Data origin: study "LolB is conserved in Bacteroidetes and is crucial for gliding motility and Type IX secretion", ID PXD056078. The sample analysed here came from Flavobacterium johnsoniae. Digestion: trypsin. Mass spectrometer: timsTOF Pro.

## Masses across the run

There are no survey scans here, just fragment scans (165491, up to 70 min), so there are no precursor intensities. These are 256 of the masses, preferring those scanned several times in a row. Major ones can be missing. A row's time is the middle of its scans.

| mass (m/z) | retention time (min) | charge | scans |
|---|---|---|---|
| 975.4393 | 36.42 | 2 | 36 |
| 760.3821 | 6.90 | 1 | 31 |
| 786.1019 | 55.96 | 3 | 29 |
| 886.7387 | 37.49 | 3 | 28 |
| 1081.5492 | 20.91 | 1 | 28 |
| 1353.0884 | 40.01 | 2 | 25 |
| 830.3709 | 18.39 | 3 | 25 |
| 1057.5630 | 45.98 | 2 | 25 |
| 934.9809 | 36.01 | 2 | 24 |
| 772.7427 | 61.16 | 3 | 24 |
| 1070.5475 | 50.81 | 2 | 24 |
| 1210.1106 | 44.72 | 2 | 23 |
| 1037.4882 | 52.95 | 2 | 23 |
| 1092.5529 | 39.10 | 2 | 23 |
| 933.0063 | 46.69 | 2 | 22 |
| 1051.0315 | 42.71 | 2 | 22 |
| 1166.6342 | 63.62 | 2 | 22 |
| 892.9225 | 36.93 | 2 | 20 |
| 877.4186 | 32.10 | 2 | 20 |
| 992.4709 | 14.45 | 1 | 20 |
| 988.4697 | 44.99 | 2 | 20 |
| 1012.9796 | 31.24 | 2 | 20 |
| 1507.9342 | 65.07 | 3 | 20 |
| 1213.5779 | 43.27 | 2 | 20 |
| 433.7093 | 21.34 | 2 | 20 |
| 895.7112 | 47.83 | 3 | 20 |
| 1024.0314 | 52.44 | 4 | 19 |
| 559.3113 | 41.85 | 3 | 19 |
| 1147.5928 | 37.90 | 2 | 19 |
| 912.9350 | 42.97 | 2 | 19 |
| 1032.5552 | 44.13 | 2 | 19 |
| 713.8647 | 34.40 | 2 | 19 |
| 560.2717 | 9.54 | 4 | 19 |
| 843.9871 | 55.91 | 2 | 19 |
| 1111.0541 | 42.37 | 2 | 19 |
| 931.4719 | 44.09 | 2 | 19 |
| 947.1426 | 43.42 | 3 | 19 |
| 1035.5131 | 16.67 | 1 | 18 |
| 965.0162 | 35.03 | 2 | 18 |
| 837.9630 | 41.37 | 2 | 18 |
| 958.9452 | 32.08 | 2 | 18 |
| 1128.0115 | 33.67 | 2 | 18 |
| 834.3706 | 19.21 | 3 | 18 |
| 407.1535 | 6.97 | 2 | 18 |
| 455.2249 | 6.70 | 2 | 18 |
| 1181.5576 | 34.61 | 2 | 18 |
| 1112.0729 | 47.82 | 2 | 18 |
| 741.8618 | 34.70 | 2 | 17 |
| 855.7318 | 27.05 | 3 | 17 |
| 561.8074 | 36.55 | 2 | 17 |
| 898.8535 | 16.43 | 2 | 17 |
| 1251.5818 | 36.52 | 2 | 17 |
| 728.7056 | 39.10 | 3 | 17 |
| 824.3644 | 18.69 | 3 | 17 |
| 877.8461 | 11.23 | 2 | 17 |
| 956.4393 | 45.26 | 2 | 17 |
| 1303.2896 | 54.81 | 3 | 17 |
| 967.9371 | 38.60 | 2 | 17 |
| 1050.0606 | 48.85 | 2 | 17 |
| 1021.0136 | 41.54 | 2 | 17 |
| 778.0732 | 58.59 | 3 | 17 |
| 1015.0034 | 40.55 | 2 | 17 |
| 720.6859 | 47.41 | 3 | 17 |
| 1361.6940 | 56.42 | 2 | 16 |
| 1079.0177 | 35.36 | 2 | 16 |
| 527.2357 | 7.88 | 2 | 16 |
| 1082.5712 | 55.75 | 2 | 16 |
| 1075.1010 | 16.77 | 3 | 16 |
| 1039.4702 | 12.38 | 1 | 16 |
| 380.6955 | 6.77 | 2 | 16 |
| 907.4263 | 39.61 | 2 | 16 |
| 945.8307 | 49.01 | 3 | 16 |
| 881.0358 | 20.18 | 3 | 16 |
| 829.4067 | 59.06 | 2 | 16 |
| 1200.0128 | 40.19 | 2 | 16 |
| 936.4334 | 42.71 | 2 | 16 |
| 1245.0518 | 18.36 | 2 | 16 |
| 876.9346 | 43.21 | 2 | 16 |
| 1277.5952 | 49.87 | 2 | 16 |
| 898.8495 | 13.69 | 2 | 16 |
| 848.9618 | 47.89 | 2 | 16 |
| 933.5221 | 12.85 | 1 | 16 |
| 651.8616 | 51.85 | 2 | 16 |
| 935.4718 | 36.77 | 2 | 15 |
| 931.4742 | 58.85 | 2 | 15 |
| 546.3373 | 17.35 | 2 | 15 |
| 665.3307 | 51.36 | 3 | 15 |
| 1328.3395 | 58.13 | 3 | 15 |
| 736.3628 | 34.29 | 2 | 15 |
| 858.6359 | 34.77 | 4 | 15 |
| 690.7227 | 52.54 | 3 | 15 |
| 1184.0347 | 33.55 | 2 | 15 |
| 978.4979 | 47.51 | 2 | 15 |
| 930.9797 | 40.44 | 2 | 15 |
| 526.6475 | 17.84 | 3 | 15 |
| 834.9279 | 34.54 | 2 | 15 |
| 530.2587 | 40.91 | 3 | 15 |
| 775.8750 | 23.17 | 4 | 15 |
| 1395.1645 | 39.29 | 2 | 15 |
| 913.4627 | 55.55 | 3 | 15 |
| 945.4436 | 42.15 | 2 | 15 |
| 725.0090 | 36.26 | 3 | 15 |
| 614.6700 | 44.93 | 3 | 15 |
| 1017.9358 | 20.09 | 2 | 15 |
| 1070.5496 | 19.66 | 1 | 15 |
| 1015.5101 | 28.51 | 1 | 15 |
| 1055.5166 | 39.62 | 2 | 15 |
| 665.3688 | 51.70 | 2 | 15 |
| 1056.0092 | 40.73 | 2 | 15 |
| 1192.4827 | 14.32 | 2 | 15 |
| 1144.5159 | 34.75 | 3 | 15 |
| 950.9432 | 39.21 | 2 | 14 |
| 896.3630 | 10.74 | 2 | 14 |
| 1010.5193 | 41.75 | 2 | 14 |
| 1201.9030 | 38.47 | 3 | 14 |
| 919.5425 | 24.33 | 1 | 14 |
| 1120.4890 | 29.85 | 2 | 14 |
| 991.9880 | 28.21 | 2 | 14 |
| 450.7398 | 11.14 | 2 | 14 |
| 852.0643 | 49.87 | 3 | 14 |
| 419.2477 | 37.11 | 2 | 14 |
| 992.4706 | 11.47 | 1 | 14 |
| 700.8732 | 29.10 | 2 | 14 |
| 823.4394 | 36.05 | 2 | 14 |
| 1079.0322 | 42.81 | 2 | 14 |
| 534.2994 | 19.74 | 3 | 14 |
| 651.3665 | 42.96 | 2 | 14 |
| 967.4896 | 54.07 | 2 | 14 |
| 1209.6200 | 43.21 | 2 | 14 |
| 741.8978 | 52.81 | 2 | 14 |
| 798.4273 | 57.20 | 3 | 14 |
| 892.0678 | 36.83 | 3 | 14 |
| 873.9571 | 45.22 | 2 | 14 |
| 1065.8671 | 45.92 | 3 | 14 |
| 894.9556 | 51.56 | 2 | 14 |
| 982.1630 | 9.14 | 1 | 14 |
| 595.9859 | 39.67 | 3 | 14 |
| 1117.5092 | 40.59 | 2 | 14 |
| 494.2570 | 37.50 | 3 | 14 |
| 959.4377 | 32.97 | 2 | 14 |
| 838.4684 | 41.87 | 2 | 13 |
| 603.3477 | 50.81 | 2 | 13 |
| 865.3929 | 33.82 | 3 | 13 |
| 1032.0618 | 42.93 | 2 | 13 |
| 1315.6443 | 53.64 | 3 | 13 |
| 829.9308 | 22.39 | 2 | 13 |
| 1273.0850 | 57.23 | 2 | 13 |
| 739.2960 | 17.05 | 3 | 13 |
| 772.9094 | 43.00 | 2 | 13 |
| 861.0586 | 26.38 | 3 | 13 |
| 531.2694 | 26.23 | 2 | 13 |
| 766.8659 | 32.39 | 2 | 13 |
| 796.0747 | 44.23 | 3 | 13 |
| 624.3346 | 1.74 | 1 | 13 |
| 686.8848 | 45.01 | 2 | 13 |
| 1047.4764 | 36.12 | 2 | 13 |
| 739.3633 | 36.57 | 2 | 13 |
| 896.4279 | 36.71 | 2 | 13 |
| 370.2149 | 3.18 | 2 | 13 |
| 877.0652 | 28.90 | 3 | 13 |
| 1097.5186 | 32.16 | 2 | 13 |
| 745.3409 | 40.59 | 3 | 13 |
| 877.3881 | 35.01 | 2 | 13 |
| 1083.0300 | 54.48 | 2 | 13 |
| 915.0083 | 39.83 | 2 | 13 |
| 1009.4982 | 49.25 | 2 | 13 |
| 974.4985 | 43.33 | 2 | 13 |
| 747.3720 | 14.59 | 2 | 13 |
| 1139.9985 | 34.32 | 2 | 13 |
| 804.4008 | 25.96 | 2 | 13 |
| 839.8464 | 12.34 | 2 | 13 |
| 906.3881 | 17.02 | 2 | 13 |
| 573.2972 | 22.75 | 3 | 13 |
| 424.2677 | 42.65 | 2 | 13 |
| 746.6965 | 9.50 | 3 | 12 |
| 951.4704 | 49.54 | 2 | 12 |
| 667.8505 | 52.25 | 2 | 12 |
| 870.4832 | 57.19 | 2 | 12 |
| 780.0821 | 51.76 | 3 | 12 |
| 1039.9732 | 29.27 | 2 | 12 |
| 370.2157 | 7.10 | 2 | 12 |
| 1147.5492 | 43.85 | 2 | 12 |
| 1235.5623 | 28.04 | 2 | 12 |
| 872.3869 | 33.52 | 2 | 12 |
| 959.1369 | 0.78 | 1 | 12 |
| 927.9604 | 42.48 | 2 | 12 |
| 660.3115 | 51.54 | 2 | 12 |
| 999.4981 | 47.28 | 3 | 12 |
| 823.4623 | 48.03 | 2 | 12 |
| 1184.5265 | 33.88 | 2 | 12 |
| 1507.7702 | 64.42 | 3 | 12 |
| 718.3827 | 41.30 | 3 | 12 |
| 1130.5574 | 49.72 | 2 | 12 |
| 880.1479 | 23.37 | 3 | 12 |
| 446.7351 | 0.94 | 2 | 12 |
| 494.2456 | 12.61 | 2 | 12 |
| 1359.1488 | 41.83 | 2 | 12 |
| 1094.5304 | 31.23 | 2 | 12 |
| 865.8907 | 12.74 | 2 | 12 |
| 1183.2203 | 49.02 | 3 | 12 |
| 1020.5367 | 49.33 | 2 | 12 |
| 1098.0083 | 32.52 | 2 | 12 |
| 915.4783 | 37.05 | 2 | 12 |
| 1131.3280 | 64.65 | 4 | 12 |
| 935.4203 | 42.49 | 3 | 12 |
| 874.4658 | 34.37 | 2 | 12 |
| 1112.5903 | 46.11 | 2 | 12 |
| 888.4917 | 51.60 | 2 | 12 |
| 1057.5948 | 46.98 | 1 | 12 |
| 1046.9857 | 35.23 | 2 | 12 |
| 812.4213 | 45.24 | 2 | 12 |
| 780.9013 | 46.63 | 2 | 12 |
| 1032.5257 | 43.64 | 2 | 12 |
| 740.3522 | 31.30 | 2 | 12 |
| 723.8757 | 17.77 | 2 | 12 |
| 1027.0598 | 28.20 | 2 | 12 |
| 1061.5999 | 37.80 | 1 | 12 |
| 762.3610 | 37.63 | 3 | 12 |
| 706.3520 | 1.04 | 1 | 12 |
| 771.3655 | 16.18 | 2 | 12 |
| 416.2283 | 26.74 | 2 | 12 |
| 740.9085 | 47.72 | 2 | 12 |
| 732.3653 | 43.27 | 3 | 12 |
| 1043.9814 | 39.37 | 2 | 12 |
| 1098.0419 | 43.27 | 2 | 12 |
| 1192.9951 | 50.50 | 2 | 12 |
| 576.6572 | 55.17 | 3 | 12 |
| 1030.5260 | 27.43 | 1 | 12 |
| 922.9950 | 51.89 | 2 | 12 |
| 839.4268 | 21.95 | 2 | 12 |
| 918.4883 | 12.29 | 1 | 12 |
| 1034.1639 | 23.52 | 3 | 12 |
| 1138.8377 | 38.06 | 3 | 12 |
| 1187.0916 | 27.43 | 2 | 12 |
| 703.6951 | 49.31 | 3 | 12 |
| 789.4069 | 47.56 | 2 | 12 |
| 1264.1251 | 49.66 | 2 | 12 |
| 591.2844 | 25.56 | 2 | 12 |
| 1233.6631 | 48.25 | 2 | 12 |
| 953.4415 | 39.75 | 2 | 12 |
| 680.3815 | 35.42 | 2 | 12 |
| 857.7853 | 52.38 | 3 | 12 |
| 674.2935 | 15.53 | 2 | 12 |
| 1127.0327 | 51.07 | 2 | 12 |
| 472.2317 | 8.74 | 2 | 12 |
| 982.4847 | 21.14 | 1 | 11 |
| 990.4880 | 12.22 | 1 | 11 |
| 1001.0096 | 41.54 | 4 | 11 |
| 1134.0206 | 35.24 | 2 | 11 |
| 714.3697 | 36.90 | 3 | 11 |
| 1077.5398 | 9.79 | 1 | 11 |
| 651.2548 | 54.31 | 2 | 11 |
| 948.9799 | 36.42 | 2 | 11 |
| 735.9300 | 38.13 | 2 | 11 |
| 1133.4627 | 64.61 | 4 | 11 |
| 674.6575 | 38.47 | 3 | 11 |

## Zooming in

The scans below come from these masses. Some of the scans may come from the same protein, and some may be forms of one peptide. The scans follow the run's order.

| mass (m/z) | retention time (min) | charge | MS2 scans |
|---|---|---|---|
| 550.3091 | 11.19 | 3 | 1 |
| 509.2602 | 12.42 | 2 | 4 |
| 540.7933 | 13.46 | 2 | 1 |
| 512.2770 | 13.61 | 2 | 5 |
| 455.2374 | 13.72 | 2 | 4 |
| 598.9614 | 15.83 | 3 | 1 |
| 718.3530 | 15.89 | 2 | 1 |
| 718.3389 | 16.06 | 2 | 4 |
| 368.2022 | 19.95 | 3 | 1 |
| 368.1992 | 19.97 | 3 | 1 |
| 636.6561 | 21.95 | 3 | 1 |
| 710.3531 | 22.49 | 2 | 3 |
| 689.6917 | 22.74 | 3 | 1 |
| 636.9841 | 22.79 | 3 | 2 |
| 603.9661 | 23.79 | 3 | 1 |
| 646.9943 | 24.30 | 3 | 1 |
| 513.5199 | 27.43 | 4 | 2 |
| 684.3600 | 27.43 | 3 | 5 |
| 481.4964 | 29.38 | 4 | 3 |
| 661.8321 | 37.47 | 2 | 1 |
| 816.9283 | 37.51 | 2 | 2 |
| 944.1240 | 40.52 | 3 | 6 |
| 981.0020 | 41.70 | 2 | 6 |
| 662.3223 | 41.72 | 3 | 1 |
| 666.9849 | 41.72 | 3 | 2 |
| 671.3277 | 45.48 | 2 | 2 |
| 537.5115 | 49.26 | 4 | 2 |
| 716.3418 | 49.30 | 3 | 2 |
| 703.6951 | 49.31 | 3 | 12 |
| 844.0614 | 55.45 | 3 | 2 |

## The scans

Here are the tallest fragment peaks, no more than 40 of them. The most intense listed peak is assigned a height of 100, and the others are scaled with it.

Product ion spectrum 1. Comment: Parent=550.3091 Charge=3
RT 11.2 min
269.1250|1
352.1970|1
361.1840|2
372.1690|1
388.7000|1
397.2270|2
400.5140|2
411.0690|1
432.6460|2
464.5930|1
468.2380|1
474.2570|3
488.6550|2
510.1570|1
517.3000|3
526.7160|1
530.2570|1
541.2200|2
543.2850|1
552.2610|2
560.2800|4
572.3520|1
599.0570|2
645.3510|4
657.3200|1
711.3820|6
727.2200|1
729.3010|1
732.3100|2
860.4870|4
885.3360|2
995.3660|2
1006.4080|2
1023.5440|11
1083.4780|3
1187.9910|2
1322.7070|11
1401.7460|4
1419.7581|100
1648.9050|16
What it could be:
1. TKPGNKYSKEELVR - good
Protein: Surface antigen (D15) (Fjoh_1690, A5FJ90)
Interpreted peaks: {"645.3510": "y5", "860.4870": "y7", "1023.5440": "y8", "1322.7070": "y11", "1419.7581": "y12", "1401.7460": "y12-18", "1648.9050": "parent", "269.1250": "int. PGN", "560.2800": "int. PGNKY"}

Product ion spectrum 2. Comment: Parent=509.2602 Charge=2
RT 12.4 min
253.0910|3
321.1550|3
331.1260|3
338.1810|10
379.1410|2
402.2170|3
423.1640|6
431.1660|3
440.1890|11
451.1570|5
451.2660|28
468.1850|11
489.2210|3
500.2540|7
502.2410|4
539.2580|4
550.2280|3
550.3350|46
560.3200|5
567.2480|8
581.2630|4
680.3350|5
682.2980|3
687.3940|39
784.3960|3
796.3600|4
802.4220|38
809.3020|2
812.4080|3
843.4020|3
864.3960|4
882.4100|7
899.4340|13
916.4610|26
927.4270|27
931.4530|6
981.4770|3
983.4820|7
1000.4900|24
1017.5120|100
What it could be:
1. TNDHVIYR - firm
Protein: Surface antigen (D15) (Fjoh_1690, A5FJ90)
Interpreted peaks: {"338.1810": "y2", "451.2660": "y3", "550.3350": "y4", "687.3940": "y5", "802.4220": "y6", "916.4610": "y7", "331.1260": "b3", "468.1850": "b4", "567.2480": "b5", "680.3350": "b6", "843.4020": "b7", "321.1550": "y2-17", "899.4340": "y7-17", "451.1570": "b4-17", "550.2280": "b5-17", "440.1890": "a4", "539.2580": "a5", "500.2540": "parent-18(2+)", "1017.5120": "parent", "253.0910": "int. DH"}

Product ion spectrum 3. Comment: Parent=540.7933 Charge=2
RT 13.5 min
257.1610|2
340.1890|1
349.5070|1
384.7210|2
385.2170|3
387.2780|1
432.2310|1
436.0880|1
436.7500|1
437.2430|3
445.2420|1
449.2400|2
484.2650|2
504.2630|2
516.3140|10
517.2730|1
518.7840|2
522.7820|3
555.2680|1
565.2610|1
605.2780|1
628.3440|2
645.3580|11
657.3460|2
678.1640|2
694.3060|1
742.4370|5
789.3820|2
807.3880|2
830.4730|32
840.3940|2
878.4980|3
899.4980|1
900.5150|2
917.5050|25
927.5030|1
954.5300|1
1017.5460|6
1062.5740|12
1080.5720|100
What it could be:
1. YSK(+57.02)EELVR - fair
Protein: Surface antigen (D15) (Fjoh_1690, A5FJ90), if the peptide is right
Interpreted peaks: {"516.3140": "y4", "645.3580": "y5", "830.4730": "y6", "917.5050": "y7", "565.2610": "b4", "694.3060": "b5", "807.3880": "b6", "257.1610": "y2-17", "899.4980": "y7-18", "789.3820": "b6-18", "1080.5720": "parent"}

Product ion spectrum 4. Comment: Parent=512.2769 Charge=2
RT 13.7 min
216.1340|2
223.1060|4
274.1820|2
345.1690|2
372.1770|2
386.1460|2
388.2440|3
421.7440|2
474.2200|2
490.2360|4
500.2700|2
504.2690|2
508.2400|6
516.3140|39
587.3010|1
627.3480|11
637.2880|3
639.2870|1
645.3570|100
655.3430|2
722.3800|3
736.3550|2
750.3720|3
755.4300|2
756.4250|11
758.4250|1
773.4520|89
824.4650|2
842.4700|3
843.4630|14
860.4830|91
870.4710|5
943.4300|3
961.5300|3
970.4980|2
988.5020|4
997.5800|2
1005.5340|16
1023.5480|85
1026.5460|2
What it could be:
1. YSKEELVR - firm
Protein: Surface antigen (D15) (Fjoh_1690, A5FJ90)
Interpreted peaks: {"516.3140": "y4", "645.3570": "y5", "773.4520": "y6", "860.4830": "y7", "508.2400": "b4", "637.2880": "b5", "750.3720": "b6", "627.3480": "y5-18", "756.4250": "y6-17", "842.4700": "y7-18", "843.4630": "y7-17", "421.7440": "y7-18(2+)", "223.1060": "a2", "1023.5480": "parent", "216.1340": "int. SK", "372.1770": "int. EEL", "474.2200": "int. SKEE", "500.2700": "int. KEEL"}

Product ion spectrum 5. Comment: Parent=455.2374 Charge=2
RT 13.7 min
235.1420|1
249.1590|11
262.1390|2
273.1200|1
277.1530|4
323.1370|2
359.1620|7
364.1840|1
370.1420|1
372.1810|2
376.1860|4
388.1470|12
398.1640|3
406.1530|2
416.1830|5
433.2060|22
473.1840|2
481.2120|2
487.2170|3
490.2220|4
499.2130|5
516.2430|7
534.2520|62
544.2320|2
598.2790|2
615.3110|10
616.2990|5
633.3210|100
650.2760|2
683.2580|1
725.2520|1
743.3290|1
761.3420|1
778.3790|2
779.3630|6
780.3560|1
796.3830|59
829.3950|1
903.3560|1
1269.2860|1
What it could be:
1. IYVTGNDK - firm
Protein: Surface antigen (D15) (Fjoh_1690, A5FJ90)
Interpreted peaks: {"262.1390": "y2", "376.1860": "y3", "433.2060": "y4", "534.2520": "y5", "633.3210": "y6", "796.3830": "y7", "277.1530": "b2", "359.1620": "y3-17", "416.1830": "y4-17", "516.2430": "y5-18", "615.3110": "y6-18", "616.2990": "y6-17", "778.3790": "y7-18", "779.3630": "y7-17", "249.1590": "a2", "273.1200": "int. TGN", "364.1840": "int. YVT", "388.1470": "int. TGND"}

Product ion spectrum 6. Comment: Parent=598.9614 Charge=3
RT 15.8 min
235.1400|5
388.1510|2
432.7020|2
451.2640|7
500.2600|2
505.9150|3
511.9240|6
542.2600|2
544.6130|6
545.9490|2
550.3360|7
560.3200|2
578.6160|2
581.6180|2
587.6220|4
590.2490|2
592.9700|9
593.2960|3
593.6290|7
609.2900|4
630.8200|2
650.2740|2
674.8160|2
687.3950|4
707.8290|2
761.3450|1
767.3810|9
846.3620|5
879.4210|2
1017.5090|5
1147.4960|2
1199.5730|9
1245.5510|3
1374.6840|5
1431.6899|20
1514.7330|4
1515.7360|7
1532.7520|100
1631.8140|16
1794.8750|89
Compared with scan 2, this peptide measures about 777.36 Da heavier. Shared peaks include that scan's y3, y4 and y5. Shifted by that mass: scan 2's b4 to 1245.5510 (b11 here).
What it could be:
1. YVTGNDKTNDHVIYR - firm
Protein: Surface antigen (D15) (Fjoh_1690, A5FJ90)
Interpreted peaks: {"451.2640": "y3", "550.3360": "y4", "687.3950": "y5", "1017.5090": "y8", "630.8200": "y10(2+)", "1374.6840": "y11", "1431.6899": "y12", "1532.7520": "y13", "1631.8140": "y14", "544.6130": "y14(3+)", "650.2740": "b6", "879.4210": "b8", "1245.5510": "b11", "500.2600": "y8-18(2+)", "707.8290": "y12-17(2+)", "1514.7330": "y13-18", "1515.7360": "y13-17", "761.3450": "b7-17", "235.1400": "a2", "593.2960": "parent-17(3+)", "1794.8750": "parent"}

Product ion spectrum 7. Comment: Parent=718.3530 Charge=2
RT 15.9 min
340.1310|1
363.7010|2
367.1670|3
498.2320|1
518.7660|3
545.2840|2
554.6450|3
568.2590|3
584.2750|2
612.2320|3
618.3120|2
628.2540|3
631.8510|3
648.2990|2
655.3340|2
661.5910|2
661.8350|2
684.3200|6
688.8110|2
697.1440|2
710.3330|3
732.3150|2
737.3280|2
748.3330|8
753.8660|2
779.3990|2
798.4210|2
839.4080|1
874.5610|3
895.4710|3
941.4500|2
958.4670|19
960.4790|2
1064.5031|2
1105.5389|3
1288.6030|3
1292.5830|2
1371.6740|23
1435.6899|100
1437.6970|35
What it could be:
1. DAYKPLPM(+15.99)GDGQK - tentative
Protein: Surface antigen (D15) (Fjoh_1690, A5FJ90), if the peptide is right
Interpreted peaks: {"748.3330": "y7", "958.4670": "y9", "941.4500": "y9-17", "1435.6899": "parent"}

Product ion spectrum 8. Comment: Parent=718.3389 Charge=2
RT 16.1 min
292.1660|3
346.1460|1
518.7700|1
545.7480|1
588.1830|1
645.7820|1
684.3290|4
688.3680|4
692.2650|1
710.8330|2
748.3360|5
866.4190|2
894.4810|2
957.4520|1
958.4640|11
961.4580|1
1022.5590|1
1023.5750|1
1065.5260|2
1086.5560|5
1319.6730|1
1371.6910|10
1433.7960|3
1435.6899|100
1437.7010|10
What it could be:
1. DAYKPLPM(+15.99)GDGQK - good
Protein: Surface antigen (D15) (Fjoh_1690, A5FJ90)
Interpreted peaks: {"748.3360": "y7", "958.4640": "y9", "1086.5560": "y10", "688.3680": "b6", "684.3290": "y7-64", "1022.5590": "y10-64", "1435.6899": "parent"}

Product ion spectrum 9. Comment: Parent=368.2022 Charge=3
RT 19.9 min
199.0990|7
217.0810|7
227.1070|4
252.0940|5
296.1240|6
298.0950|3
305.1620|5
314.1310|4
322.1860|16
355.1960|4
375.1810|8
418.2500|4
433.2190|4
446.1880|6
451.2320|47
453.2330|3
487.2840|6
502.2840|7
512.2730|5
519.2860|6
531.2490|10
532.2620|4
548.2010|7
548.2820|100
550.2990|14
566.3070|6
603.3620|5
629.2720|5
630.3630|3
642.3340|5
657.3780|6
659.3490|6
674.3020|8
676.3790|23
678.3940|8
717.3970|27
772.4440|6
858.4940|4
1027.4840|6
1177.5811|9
What it could be:
1. PESIKPEFR - firm
Protein: Surface antigen (D15) (Fjoh_1690, A5FJ90)
Interpreted peaks: {"322.1860": "y2", "451.2320": "y3", "548.2820": "y4", "676.3790": "y5", "227.1070": "b2", "314.1310": "b3", "305.1620": "y2-17", "433.2190": "y3-18", "531.2490": "y4-17", "659.3490": "y5-17", "772.4440": "y6-17", "858.4940": "y7-18", "296.1240": "b3-18", "217.0810": "int. ES", "355.1960": "int. KPE"}

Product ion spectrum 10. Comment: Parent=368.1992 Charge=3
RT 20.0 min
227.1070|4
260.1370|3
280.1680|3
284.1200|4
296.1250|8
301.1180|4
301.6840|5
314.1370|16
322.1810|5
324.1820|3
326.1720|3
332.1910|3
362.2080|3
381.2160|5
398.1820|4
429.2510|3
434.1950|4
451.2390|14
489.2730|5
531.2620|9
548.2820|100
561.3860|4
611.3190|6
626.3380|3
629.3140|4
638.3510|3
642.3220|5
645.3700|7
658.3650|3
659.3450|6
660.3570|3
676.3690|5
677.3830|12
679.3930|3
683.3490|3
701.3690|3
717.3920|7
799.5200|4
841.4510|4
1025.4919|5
Same precursor as scan 9 and at about the same time. The peaks in common include scan 9's b2, b3, y2, y4 and y5.
What it could be:
1. PESIKPEFR - firm
Protein: Surface antigen (D15) (Fjoh_1690, A5FJ90)
Interpreted peaks: {"322.1810": "y2", "548.2820": "y4", "676.3690": "y5", "227.1070": "b2", "314.1370": "b3", "434.1950": "y3-17", "531.2620": "y4-17", "658.3650": "y5-18", "659.3450": "y5-17", "296.1250": "b3-18"}

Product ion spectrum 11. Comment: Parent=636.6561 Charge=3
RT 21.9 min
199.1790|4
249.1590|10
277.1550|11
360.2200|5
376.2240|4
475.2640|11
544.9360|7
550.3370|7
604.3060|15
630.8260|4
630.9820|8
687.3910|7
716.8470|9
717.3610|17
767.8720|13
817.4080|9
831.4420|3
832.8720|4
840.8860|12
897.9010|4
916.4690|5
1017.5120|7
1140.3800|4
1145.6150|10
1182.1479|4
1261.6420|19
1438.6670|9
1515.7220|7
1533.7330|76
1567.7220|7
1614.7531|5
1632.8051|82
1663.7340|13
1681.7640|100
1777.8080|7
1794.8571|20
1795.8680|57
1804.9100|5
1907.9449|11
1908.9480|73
Compared with scan 6, this peptide measures about 113.08 Da heavier. Recurring here: scan 6's y4, y5, y8 and y10(2+).
What it could be:
1. IYVTGNDKTNDHVIYR - good
Protein: Surface antigen (D15) (Fjoh_1690, A5FJ90)
Interpreted peaks: {"550.3370": "y4", "687.3910": "y5", "916.4690": "y7", "1017.5120": "y8", "1145.6150": "y9", "630.8260": "y10(2+)", "1794.8571": "y15", "277.1550": "b2", "376.2240": "b3", "1515.7220": "y13-17", "249.1590": "a2", "630.9820": "parent-17(3+)"}

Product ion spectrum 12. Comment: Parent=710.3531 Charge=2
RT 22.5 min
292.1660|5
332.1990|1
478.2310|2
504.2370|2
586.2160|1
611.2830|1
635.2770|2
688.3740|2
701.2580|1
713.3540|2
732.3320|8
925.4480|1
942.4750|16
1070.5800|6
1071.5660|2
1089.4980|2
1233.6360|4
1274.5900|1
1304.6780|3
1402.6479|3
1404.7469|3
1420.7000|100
Compared with scan 8, this peptide measures about 15.97 Da lighter. Shared peaks include scan 8's b6. Moved by the same mass: scan 8's y9 to 942.4750, y10 to 1070.5800.
What it could be:
1. DAYKPLPMGDGQK - firm
Protein: Surface antigen (D15) (Fjoh_1690, A5FJ90)
Interpreted peaks: {"332.1990": "y3", "504.2370": "y5", "635.2770": "y6", "732.3320": "y7", "942.4750": "y9", "1070.5800": "y10", "1233.6360": "y11", "1304.6780": "y12", "478.2310": "b4", "688.3740": "b6", "925.4480": "y9-17"}

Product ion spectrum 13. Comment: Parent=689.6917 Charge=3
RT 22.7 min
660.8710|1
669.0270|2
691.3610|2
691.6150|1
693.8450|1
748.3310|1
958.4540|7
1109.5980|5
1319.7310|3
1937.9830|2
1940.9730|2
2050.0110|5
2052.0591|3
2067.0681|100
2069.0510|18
Against scan 8, this peptide measures about 631.39 Da heavier. Shared peaks include scan 8's y7 and y9. Shifted by that mass: that scan's b6 to 1319.7310 (b11 here).
What it could be:
1. KLFDKDAYKPLPM(+15.99)GDGQK - tentative
Protein: Surface antigen (D15) (Fjoh_1690, A5FJ90), if the peptide is right
Interpreted peaks: {"748.3310": "y7", "958.4540": "y9", "1109.5980": "b9", "1319.7310": "b11", "2067.0681": "parent"}

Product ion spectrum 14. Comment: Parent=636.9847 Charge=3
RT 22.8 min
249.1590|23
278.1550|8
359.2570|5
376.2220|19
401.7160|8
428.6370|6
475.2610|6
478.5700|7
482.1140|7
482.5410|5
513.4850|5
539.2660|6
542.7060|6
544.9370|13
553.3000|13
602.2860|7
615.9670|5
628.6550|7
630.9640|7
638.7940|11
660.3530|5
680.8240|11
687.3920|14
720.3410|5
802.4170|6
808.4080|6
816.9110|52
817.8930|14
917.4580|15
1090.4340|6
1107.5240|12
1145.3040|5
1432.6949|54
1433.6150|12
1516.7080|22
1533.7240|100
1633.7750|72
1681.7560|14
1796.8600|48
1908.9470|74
Relative to scan 11, this peptide measures about 0.99 Da heavier. Shared peaks include scan 11's b3 and y5. Shifted by that mass: that scan's y7 to 917.4580.
What it could be:
1. IYVTGNDKTN(+0.98)DHVIYR - fair
Protein: Surface antigen (D15) (Fjoh_1690, A5FJ90), if the peptide is right
Interpreted peaks: {"687.3920": "y5", "802.4170": "y6", "401.7160": "y6(2+)", "917.4580": "y7", "1432.6949": "y12", "1533.7240": "y13", "816.9110": "y14(2+)", "544.9370": "y14(3+)", "376.2220": "b3", "1107.5240": "b10", "1516.7080": "y13-17", "249.1590": "a2", "1908.9470": "parent"}

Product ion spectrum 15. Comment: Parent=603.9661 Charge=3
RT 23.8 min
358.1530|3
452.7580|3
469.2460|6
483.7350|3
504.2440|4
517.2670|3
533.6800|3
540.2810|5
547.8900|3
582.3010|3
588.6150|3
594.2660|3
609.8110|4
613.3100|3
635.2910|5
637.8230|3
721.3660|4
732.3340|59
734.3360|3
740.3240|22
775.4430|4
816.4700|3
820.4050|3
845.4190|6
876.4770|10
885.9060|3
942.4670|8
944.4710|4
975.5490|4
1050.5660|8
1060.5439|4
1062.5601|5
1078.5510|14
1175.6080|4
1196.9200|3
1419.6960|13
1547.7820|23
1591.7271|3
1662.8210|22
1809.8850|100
Relative to scan 12, the neutral mass is about 390.18 Da heavier. The peaks in common include scan 12's y5, y6, y7 and y9. Shifted by that mass: that scan's b6 to 1078.5510 (b9 here).
What it could be:
1. FDKDAYKPLPMGDGQK - firm
Protein: Surface antigen (D15) (Fjoh_1690, A5FJ90)
Interpreted peaks: {"504.2440": "y5", "635.2910": "y6", "732.3340": "y7", "845.4190": "y8", "942.4670": "y9", "1419.6960": "y13", "1547.7820": "y14", "1662.8210": "y15", "740.3240": "b6", "1078.5510": "b9", "1175.6080": "b10", "358.1530": "y7-17(2+)", "1060.5439": "b9-18", "1050.5660": "a9", "1809.8850": "parent"}

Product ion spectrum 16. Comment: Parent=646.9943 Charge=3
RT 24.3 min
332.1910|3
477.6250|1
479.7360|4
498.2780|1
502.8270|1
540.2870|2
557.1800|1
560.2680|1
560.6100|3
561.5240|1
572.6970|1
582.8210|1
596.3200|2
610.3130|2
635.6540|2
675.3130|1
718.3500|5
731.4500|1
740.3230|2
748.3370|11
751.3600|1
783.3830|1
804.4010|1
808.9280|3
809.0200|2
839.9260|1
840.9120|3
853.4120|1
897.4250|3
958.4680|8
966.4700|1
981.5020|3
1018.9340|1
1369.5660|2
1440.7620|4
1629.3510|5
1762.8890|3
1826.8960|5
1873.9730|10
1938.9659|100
What it could be:
1. LFDKDAYKPLPM(+15.99)GDGQK - good
Protein: Surface antigen (D15) (Fjoh_1690, A5FJ90)
Interpreted peaks: {"332.1910": "y3", "748.3370": "y7", "958.4680": "y9", "479.7360": "y9(2+)", "718.3500": "y13(2+)", "853.4120": "b7", "981.5020": "b8", "596.3200": "b10(2+)", "804.4010": "b14(2+)", "1938.9659": "parent"}

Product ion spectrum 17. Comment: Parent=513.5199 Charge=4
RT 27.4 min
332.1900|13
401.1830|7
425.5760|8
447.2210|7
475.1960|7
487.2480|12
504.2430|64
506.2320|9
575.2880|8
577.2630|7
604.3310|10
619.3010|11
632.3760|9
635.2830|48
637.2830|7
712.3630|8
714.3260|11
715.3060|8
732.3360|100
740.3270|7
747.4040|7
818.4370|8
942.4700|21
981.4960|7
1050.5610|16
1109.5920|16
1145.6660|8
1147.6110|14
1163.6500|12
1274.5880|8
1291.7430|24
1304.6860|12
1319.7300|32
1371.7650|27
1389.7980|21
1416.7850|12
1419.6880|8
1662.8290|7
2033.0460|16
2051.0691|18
Against scan 15, this peptide measures about 241.17 Da heavier. Shared peaks include scan 15's y5, y6, y7, y9, y13 and y15. Moved by the same mass: that scan's b6 to 981.4960 (b8 here), b9 to 1319.7300 (b11 here), b10 to 1416.7850 (b12 here).
What it could be:
1. KLFDKDAYKPLPMGDGQK - firm
Protein: Surface antigen (D15) (Fjoh_1690, A5FJ90)
Interpreted peaks: {"332.1900": "y3", "447.2210": "y4", "504.2430": "y5", "635.2830": "y6", "732.3360": "y7", "942.4700": "y9", "1304.6860": "y12", "1419.6880": "y13", "1662.8290": "y15", "632.3760": "b5", "747.4040": "b6", "818.4370": "b7", "981.4960": "b8", "1109.5920": "b9", "1319.7300": "b11", "1416.7850": "b12", "714.3260": "y7-18", "715.3060": "y7-17", "487.2480": "b4-17", "1291.7430": "a11", "2051.0691": "parent"}

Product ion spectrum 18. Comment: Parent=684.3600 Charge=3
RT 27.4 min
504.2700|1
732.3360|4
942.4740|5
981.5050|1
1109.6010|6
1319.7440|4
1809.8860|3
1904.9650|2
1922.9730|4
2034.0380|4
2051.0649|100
The same neutral mass as scan 17, in a different charge state and at about the same time. Recurring here: scan 17's b8, b9, b11, y7 and y9.
What it could be:
1. KLFDKDAYKPLPMGDGQK - good
Protein: Surface antigen (D15) (Fjoh_1690, A5FJ90)
Interpreted peaks: {"732.3360": "y7", "942.4740": "y9", "1809.8860": "y16", "1922.9730": "y17", "981.5050": "b8", "1109.6010": "b9", "1319.7440": "b11", "1904.9650": "b17", "2051.0649": "parent"}

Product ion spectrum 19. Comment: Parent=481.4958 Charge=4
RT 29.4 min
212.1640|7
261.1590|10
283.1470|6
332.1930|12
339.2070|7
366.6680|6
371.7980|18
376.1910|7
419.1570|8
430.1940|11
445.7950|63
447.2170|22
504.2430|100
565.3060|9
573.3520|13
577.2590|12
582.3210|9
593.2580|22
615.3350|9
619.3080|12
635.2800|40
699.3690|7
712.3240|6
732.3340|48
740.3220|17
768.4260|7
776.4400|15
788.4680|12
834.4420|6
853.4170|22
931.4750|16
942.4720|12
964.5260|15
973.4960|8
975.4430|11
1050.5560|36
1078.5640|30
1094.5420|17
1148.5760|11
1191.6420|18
Compared with scan 16, the neutral mass is about 16.01 Da lighter. Shared peaks include scan 16's b7 and y3. Shifted by that mass: that scan's y7 to 732.3340, y9 to 942.4720.
What it could be:
1. LFDKDAYKPLPMGDGQK - firm
Protein: Surface antigen (D15) (Fjoh_1690, A5FJ90)
Interpreted peaks: {"332.1930": "y3", "447.2170": "y4", "504.2430": "y5", "635.2800": "y6", "732.3340": "y7", "366.6680": "y7(2+)", "942.4720": "y9", "261.1590": "b2", "376.1910": "b3", "619.3080": "b5", "853.4170": "b7", "1078.5640": "b9", "1191.6420": "b10", "430.1940": "y4-17", "1050.5560": "a9"}

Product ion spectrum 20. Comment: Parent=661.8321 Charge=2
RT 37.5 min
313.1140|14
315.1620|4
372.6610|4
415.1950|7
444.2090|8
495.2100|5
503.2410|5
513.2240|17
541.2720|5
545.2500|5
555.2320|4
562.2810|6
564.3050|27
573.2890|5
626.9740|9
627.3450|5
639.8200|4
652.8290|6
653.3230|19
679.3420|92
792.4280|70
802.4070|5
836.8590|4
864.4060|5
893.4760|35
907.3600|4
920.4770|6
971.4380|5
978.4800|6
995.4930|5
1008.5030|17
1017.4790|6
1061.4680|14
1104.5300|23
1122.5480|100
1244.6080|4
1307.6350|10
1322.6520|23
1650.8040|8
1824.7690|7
What it could be:
1. TVNDTIDFEIR - firm
Protein: Surface antigen (D15) (Fjoh_1690, A5FJ90)
Interpreted peaks: {"679.3420": "y5", "792.4280": "y6", "893.4760": "y7", "1008.5030": "y8", "1122.5480": "y9", "1104.5300": "y9-18", "652.8290": "parent-18(2+)", "653.3230": "parent-17(2+)", "444.2090": "int. NDTI"}

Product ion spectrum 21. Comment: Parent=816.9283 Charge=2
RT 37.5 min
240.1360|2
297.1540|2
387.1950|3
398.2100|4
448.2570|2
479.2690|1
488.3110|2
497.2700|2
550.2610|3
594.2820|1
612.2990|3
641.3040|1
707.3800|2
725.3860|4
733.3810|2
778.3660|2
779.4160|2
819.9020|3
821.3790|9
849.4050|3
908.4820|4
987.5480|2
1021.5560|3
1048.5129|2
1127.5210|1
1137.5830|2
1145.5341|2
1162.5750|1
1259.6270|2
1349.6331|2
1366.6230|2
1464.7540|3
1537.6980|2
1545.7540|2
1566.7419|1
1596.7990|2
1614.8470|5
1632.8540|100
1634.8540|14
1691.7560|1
What it could be:
1. PAAGTVDIEYQLVEK - firm
Protein: Surface antigen (D15) (Fjoh_1690, A5FJ90)
Interpreted peaks: {"488.3110": "y4", "779.4160": "y6", "908.4820": "y7", "1021.5560": "y8", "1464.7540": "y13", "240.1360": "b3", "297.1540": "b4", "398.2100": "b5", "497.2700": "b6", "612.2990": "b7", "725.3860": "b8", "1145.5341": "b11", "479.2690": "b6-18", "594.2820": "b7-18", "707.3800": "b8-18", "1127.5210": "b11-18", "1632.8540": "parent"}

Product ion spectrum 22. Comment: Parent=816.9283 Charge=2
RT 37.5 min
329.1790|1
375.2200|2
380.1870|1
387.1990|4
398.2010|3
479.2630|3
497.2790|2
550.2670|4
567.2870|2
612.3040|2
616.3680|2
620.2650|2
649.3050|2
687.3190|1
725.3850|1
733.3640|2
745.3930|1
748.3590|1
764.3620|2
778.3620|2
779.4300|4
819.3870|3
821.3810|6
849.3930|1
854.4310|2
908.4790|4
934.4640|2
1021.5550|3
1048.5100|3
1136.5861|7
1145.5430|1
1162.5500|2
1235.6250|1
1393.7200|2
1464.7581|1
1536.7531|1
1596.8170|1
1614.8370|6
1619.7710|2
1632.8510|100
The same precursor as scan 21 and at about the same time. Shared peaks include scan 21's b6, b7, b8, b11, y6, y7, y8 and y13.
What it could be:
1. PAAGTVDIEYQLVEK - firm
Protein: Surface antigen (D15) (Fjoh_1690, A5FJ90)
Interpreted peaks: {"375.2200": "y3", "616.3680": "y5", "779.4300": "y6", "908.4790": "y7", "1021.5550": "y8", "1136.5861": "y9", "1393.7200": "y12", "1464.7581": "y13", "398.2010": "b5", "497.2790": "b6", "612.3040": "b7", "725.3850": "b8", "854.4310": "b9", "1145.5430": "b11", "380.1870": "b5-18", "479.2630": "b6-18", "1632.8510": "parent"}

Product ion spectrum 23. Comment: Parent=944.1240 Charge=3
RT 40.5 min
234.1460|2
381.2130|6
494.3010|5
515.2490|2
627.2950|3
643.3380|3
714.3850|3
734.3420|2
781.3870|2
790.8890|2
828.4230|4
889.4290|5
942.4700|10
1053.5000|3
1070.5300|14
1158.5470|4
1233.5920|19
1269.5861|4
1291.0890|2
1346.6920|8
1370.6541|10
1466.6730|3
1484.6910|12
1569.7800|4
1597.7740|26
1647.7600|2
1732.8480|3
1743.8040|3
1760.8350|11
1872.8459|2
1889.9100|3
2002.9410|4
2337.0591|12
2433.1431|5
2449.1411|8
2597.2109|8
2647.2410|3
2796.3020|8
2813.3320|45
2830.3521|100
What it could be:
1. IADNTKPDGEDITNLYQNNGYLFSK - firm
Protein: Surface antigen (D15) (Fjoh_1690, A5FJ90)
Interpreted peaks: {"234.1460": "y2", "381.2130": "y3", "494.3010": "y4", "714.3850": "y6", "828.4230": "y7", "942.4700": "y8", "1070.5300": "y9", "1233.5920": "y10", "1346.6920": "y11", "781.3870": "y13(2+)", "1158.5470": "y20(2+)", "515.2490": "b5", "643.3380": "b6", "1269.5861": "b12", "1370.6541": "b13", "1484.6910": "b14", "1597.7740": "b15", "1760.8350": "b16", "2002.9410": "b18", "2337.0591": "b21", "2597.2109": "b23", "1053.5000": "y9-17", "1466.6730": "b14-18", "734.3420": "b14-17(2+)", "790.8890": "b15-17(2+)", "1743.8040": "b16-17", "2433.1431": "b22-17", "1569.7800": "a15", "1732.8480": "a16", "2830.3521": "parent"}

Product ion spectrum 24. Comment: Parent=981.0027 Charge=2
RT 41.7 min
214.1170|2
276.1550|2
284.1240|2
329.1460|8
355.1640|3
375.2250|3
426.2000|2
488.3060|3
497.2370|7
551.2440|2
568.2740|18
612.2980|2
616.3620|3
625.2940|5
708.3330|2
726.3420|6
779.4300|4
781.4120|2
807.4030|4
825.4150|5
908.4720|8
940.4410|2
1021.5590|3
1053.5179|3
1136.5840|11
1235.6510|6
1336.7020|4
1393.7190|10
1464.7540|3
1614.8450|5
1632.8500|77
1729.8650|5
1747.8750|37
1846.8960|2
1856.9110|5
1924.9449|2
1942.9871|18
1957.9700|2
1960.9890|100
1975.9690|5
Compared with scan 21, this peptide measures about 328.15 Da heavier. Recurring here: scan 21's y4, y6, y7, y8 and y13. Shifted by that mass: that scan's b3 to 568.2740 (b6 here), b4 to 625.2940 (b7 here), b5 to 726.3420 (b8 here), b6 to 825.4150 (b9 here), b7 to 940.4410 (b10 here).
What it could be:
1. NVDPAAGTVDIEYQLVEK - firm
Protein: Surface antigen (D15) (Fjoh_1690, A5FJ90)
Interpreted peaks: {"276.1550": "y2", "375.2250": "y3", "488.3060": "y4", "616.3620": "y5", "779.4300": "y6", "908.4720": "y7", "1021.5590": "y8", "1136.5840": "y9", "1235.6510": "y10", "1336.7020": "y11", "1393.7190": "y12", "1464.7540": "y13", "1632.8500": "y15", "1747.8750": "y16", "214.1170": "b2", "329.1460": "b3", "426.2000": "b4", "497.2370": "b5", "568.2740": "b6", "625.2940": "b7", "726.3420": "b8", "825.4150": "b9", "940.4410": "b10", "1053.5179": "b11", "1614.8450": "y15-18", "1729.8650": "y16-18", "551.2440": "b6-17", "708.3330": "b8-18", "807.4030": "b9-18", "1960.9890": "parent", "284.1240": "int. DPA", "355.1640": "int. DPAA"}

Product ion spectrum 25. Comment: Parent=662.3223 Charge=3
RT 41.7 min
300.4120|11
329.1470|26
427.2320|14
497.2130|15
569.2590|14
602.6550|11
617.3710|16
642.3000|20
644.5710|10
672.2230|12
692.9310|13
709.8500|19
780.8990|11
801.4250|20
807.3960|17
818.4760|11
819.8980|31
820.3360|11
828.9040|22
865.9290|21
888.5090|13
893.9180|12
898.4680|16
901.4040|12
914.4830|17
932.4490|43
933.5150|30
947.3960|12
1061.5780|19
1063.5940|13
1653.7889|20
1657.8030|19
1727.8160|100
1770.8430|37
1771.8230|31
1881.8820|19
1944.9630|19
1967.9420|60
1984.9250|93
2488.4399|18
What it could be: no confident match

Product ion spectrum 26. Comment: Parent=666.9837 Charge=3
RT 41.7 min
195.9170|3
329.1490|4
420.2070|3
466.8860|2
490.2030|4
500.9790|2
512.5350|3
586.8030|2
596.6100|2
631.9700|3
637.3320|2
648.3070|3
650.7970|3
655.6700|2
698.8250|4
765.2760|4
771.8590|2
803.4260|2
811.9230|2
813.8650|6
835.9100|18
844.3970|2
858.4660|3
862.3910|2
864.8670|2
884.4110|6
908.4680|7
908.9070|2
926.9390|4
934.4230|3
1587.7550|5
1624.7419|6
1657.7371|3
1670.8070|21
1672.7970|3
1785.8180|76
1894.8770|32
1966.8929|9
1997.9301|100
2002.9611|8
What it could be: unidentified

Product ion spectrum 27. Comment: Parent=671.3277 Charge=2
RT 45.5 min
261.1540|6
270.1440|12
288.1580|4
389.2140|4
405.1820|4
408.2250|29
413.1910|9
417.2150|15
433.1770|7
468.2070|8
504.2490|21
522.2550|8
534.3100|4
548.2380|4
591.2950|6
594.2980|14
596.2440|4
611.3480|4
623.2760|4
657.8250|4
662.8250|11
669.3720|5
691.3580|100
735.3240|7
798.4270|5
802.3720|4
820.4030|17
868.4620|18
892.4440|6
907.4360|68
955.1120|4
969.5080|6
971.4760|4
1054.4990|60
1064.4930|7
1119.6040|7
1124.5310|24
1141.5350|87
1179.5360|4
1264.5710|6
What it could be:
1. SLSFSEPWFGGK - firm
Protein: Surface antigen (D15) (Fjoh_1690, A5FJ90)
Interpreted peaks: {"261.1540": "y3", "408.2250": "y4", "594.2980": "y5", "691.3580": "y6", "820.4030": "y7", "907.4360": "y8", "1054.4990": "y9", "1141.5350": "y10", "288.1580": "b3", "522.2550": "b5", "270.1440": "b3-18", "417.2150": "b4-18", "504.2490": "b5-18", "662.8250": "parent-17(2+)"}

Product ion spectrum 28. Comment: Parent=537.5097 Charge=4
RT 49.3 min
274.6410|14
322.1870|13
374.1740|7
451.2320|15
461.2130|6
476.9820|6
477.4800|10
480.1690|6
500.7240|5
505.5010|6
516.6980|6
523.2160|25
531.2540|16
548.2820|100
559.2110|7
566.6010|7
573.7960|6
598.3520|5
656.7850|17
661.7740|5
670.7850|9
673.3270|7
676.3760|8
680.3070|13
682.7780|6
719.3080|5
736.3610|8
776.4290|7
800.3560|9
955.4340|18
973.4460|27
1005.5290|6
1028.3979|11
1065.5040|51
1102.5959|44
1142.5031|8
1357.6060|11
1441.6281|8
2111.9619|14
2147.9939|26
What it could be:
1. EIGQLGFFDPESIKPEFR with a calcium ion in place of two protons (+37.947 Da); the site is not settled - tentative
Protein: Surface antigen (D15) (Fjoh_1690, A5FJ90), if the peptide is right
Interpreted peaks: {"322.1870": "y2", "451.2320": "y3", "548.2820": "y4", "274.6410": "y4(2+)", "676.3760": "y5", "1005.5290": "y8", "1102.5959": "y9", "1142.5031": "b10", "800.3560": "b14(2+)", "531.2540": "y4-17", "1028.3979": "b9-17"}

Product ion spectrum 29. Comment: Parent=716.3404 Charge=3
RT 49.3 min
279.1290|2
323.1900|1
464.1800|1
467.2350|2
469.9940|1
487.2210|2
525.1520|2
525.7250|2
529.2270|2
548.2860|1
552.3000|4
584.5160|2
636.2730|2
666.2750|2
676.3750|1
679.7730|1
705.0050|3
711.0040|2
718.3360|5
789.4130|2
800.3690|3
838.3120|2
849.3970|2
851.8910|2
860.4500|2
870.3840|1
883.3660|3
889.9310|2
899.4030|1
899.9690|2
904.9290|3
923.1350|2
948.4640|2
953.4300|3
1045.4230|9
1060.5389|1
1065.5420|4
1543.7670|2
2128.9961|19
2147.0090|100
What it could be:
1. EIGQLGFFDPESIKPEFR with a calcium ion in place of two protons (+37.947 Da); the site is not settled - tentative
Protein: Surface antigen (D15) (Fjoh_1690, A5FJ90), if the peptide is right
Interpreted peaks: {"548.2860": "y4", "676.3750": "y5", "636.2730": "b6", "1045.4230": "b9", "800.3690": "b14(2+)", "2147.0090": "parent"}

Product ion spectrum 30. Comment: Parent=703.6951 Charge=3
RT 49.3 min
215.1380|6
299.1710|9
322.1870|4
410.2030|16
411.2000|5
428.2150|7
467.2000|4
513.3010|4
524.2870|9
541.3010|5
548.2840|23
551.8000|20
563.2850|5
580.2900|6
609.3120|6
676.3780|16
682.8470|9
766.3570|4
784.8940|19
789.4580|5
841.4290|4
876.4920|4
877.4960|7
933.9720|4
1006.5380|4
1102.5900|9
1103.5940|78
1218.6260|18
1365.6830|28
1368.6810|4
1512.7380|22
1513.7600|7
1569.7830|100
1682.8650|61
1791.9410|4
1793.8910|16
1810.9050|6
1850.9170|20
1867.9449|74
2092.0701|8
Relative to scan 9, this peptide measures about 1006.48 Da heavier. Shared peaks include that scan's y2, y4 and y5.
What it could be:
1. EIGQLGFFDPESIKPEFR - firm
Protein: Surface antigen (D15) (Fjoh_1690, A5FJ90)
Interpreted peaks: {"322.1870": "y2", "548.2840": "y4", "676.3780": "y5", "789.4580": "y6", "876.4920": "y7", "1102.5900": "y9", "551.8000": "y9(2+)", "609.3120": "y10(2+)", "682.8470": "y11(2+)", "784.8940": "y13(2+)", "841.4290": "y14(2+)", "933.9720": "y16(2+)", "428.2150": "b4", "541.3010": "b5", "410.2030": "b4-18", "215.1380": "a2", "513.3010": "a5", "299.1710": "int. IGQ"}

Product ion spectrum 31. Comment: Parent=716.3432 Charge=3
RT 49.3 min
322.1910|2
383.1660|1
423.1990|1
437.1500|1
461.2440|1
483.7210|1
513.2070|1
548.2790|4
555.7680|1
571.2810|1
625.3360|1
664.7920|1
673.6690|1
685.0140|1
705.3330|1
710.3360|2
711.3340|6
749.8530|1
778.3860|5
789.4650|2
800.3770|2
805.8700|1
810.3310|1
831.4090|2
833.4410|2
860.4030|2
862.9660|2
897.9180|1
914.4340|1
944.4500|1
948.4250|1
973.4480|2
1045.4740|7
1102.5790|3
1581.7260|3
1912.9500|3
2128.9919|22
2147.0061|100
What it could be:
1. EIGQLGFFDPESIKPEFR and a calcium ion in place of two protons (+37.947 Da), position not fixed by the fragments - tentative
Protein: Surface antigen (D15) (Fjoh_1690, A5FJ90), if the peptide is right
Interpreted peaks: {"322.1910": "y2", "548.2790": "y4", "789.4650": "y6", "1102.5790": "y9", "860.4030": "y14(2+)", "800.3770": "b14(2+)", "944.4500": "y16-17(2+)", "1581.7260": "b14-18", "710.3360": "parent-18(3+)", "2147.0061": "parent"}

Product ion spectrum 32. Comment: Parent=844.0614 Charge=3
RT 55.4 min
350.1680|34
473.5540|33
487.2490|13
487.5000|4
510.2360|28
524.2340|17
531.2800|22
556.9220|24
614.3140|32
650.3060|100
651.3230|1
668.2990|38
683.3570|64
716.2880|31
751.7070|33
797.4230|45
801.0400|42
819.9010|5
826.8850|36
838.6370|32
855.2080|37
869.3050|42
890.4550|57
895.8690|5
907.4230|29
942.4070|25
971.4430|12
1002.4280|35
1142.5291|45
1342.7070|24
What it could be:
1. LQGSTYFQTYSLSFSEPWFGGK - tentative
Protein: Surface antigen (D15) (Fjoh_1690, A5FJ90), if the peptide is right
Interpreted peaks: {"907.4230": "y8", "487.2490": "b5", "650.3060": "b6"}

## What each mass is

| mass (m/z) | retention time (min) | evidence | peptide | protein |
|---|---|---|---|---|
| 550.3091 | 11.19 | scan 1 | TKPGNKYSKEELVR | Surface antigen (D15) (A5FJ90) |
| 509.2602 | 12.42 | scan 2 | TNDHVIYR | Surface antigen (D15) (A5FJ90) |
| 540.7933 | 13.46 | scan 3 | YSK(+57.02)EELVR (uncertain) | Surface antigen (D15) (A5FJ90), if the peptide is right |
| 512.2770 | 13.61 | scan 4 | YSKEELVR | Surface antigen (D15) (A5FJ90) |
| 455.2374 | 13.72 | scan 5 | IYVTGNDK | Surface antigen (D15) (A5FJ90) |
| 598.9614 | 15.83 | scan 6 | YVTGNDKTNDHVIYR | Surface antigen (D15) (A5FJ90) |
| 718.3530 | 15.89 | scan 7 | DAYKPLPM(+15.99)GDGQK (uncertain) | Surface antigen (D15) (A5FJ90), if the peptide is right |
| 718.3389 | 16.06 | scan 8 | DAYKPLPM(+15.99)GDGQK | Surface antigen (D15) (A5FJ90) |
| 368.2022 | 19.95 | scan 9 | PESIKPEFR | Surface antigen (D15) (A5FJ90) |
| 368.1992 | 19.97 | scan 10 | PESIKPEFR | Surface antigen (D15) (A5FJ90) |
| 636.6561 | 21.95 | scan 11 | IYVTGNDKTNDHVIYR | Surface antigen (D15) (A5FJ90) |
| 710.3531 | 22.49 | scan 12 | DAYKPLPMGDGQK | Surface antigen (D15) (A5FJ90) |
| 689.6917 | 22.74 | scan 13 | KLFDKDAYKPLPM(+15.99)GDGQK (uncertain) | Surface antigen (D15) (A5FJ90), if the peptide is right |
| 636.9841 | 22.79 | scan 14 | IYVTGNDKTN(+0.98)DHVIYR (uncertain) | Surface antigen (D15) (A5FJ90), if the peptide is right |
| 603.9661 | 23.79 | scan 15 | FDKDAYKPLPMGDGQK | Surface antigen (D15) (A5FJ90) |
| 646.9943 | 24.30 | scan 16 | LFDKDAYKPLPM(+15.99)GDGQK | Surface antigen (D15) (A5FJ90) |
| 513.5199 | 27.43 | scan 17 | KLFDKDAYKPLPMGDGQK | Surface antigen (D15) (A5FJ90) |
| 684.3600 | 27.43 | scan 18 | KLFDKDAYKPLPMGDGQK | Surface antigen (D15) (A5FJ90) |
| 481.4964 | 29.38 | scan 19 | LFDKDAYKPLPMGDGQK | Surface antigen (D15) (A5FJ90) |
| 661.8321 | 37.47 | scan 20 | TVNDTIDFEIR | Surface antigen (D15) (A5FJ90) |
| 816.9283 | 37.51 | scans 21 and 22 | PAAGTVDIEYQLVEK | Surface antigen (D15) (A5FJ90) |
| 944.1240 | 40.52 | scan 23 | IADNTKPDGEDITNLYQNNGYLFSK | Surface antigen (D15) (A5FJ90) |
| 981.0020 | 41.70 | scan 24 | NVDPAAGTVDIEYQLVEK | Surface antigen (D15) (A5FJ90) |
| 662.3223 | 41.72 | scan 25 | not assigned | - |
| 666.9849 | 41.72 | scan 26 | not assigned | - |
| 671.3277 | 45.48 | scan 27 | SLSFSEPWFGGK | Surface antigen (D15) (A5FJ90) |
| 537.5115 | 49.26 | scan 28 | EIGQLGFFDPESIKPEFR with a calcium ion in place of two protons (+37.947 Da); the site is not settled (only a guess) | Surface antigen (D15) (A5FJ90), if the peptide is right |
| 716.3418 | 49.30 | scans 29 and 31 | EIGQLGFFDPESIKPEFR, carrying a calcium ion in place of two protons (+37.947 Da) at an undetermined site (only a guess) | Surface antigen (D15) (A5FJ90), if the peptide is right |
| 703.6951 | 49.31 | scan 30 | EIGQLGFFDPESIKPEFR | Surface antigen (D15) (A5FJ90) |
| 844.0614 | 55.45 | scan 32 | LQGSTYFQTYSLSFSEPWFGGK (uncertain) | Surface antigen (D15) (A5FJ90), if the peptide is right |

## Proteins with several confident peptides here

- Scans 1, 2, 4, 5, 6, 8, 9, 10, 11, 12, 15, 16, 17, 18, 19, 20, 21, 22, 23, 24, 27 and 30: 17 peptides of Surface antigen (D15) (Fjoh_1690, A5FJ90). These scans cover residues 323-347, 355-365, 377-392, 396-409, 413-448, 479-496 and 511-522 of its 900 residues. Scans 3, 7, 13, 14, 28, 29, 31 and 32 may belong here too.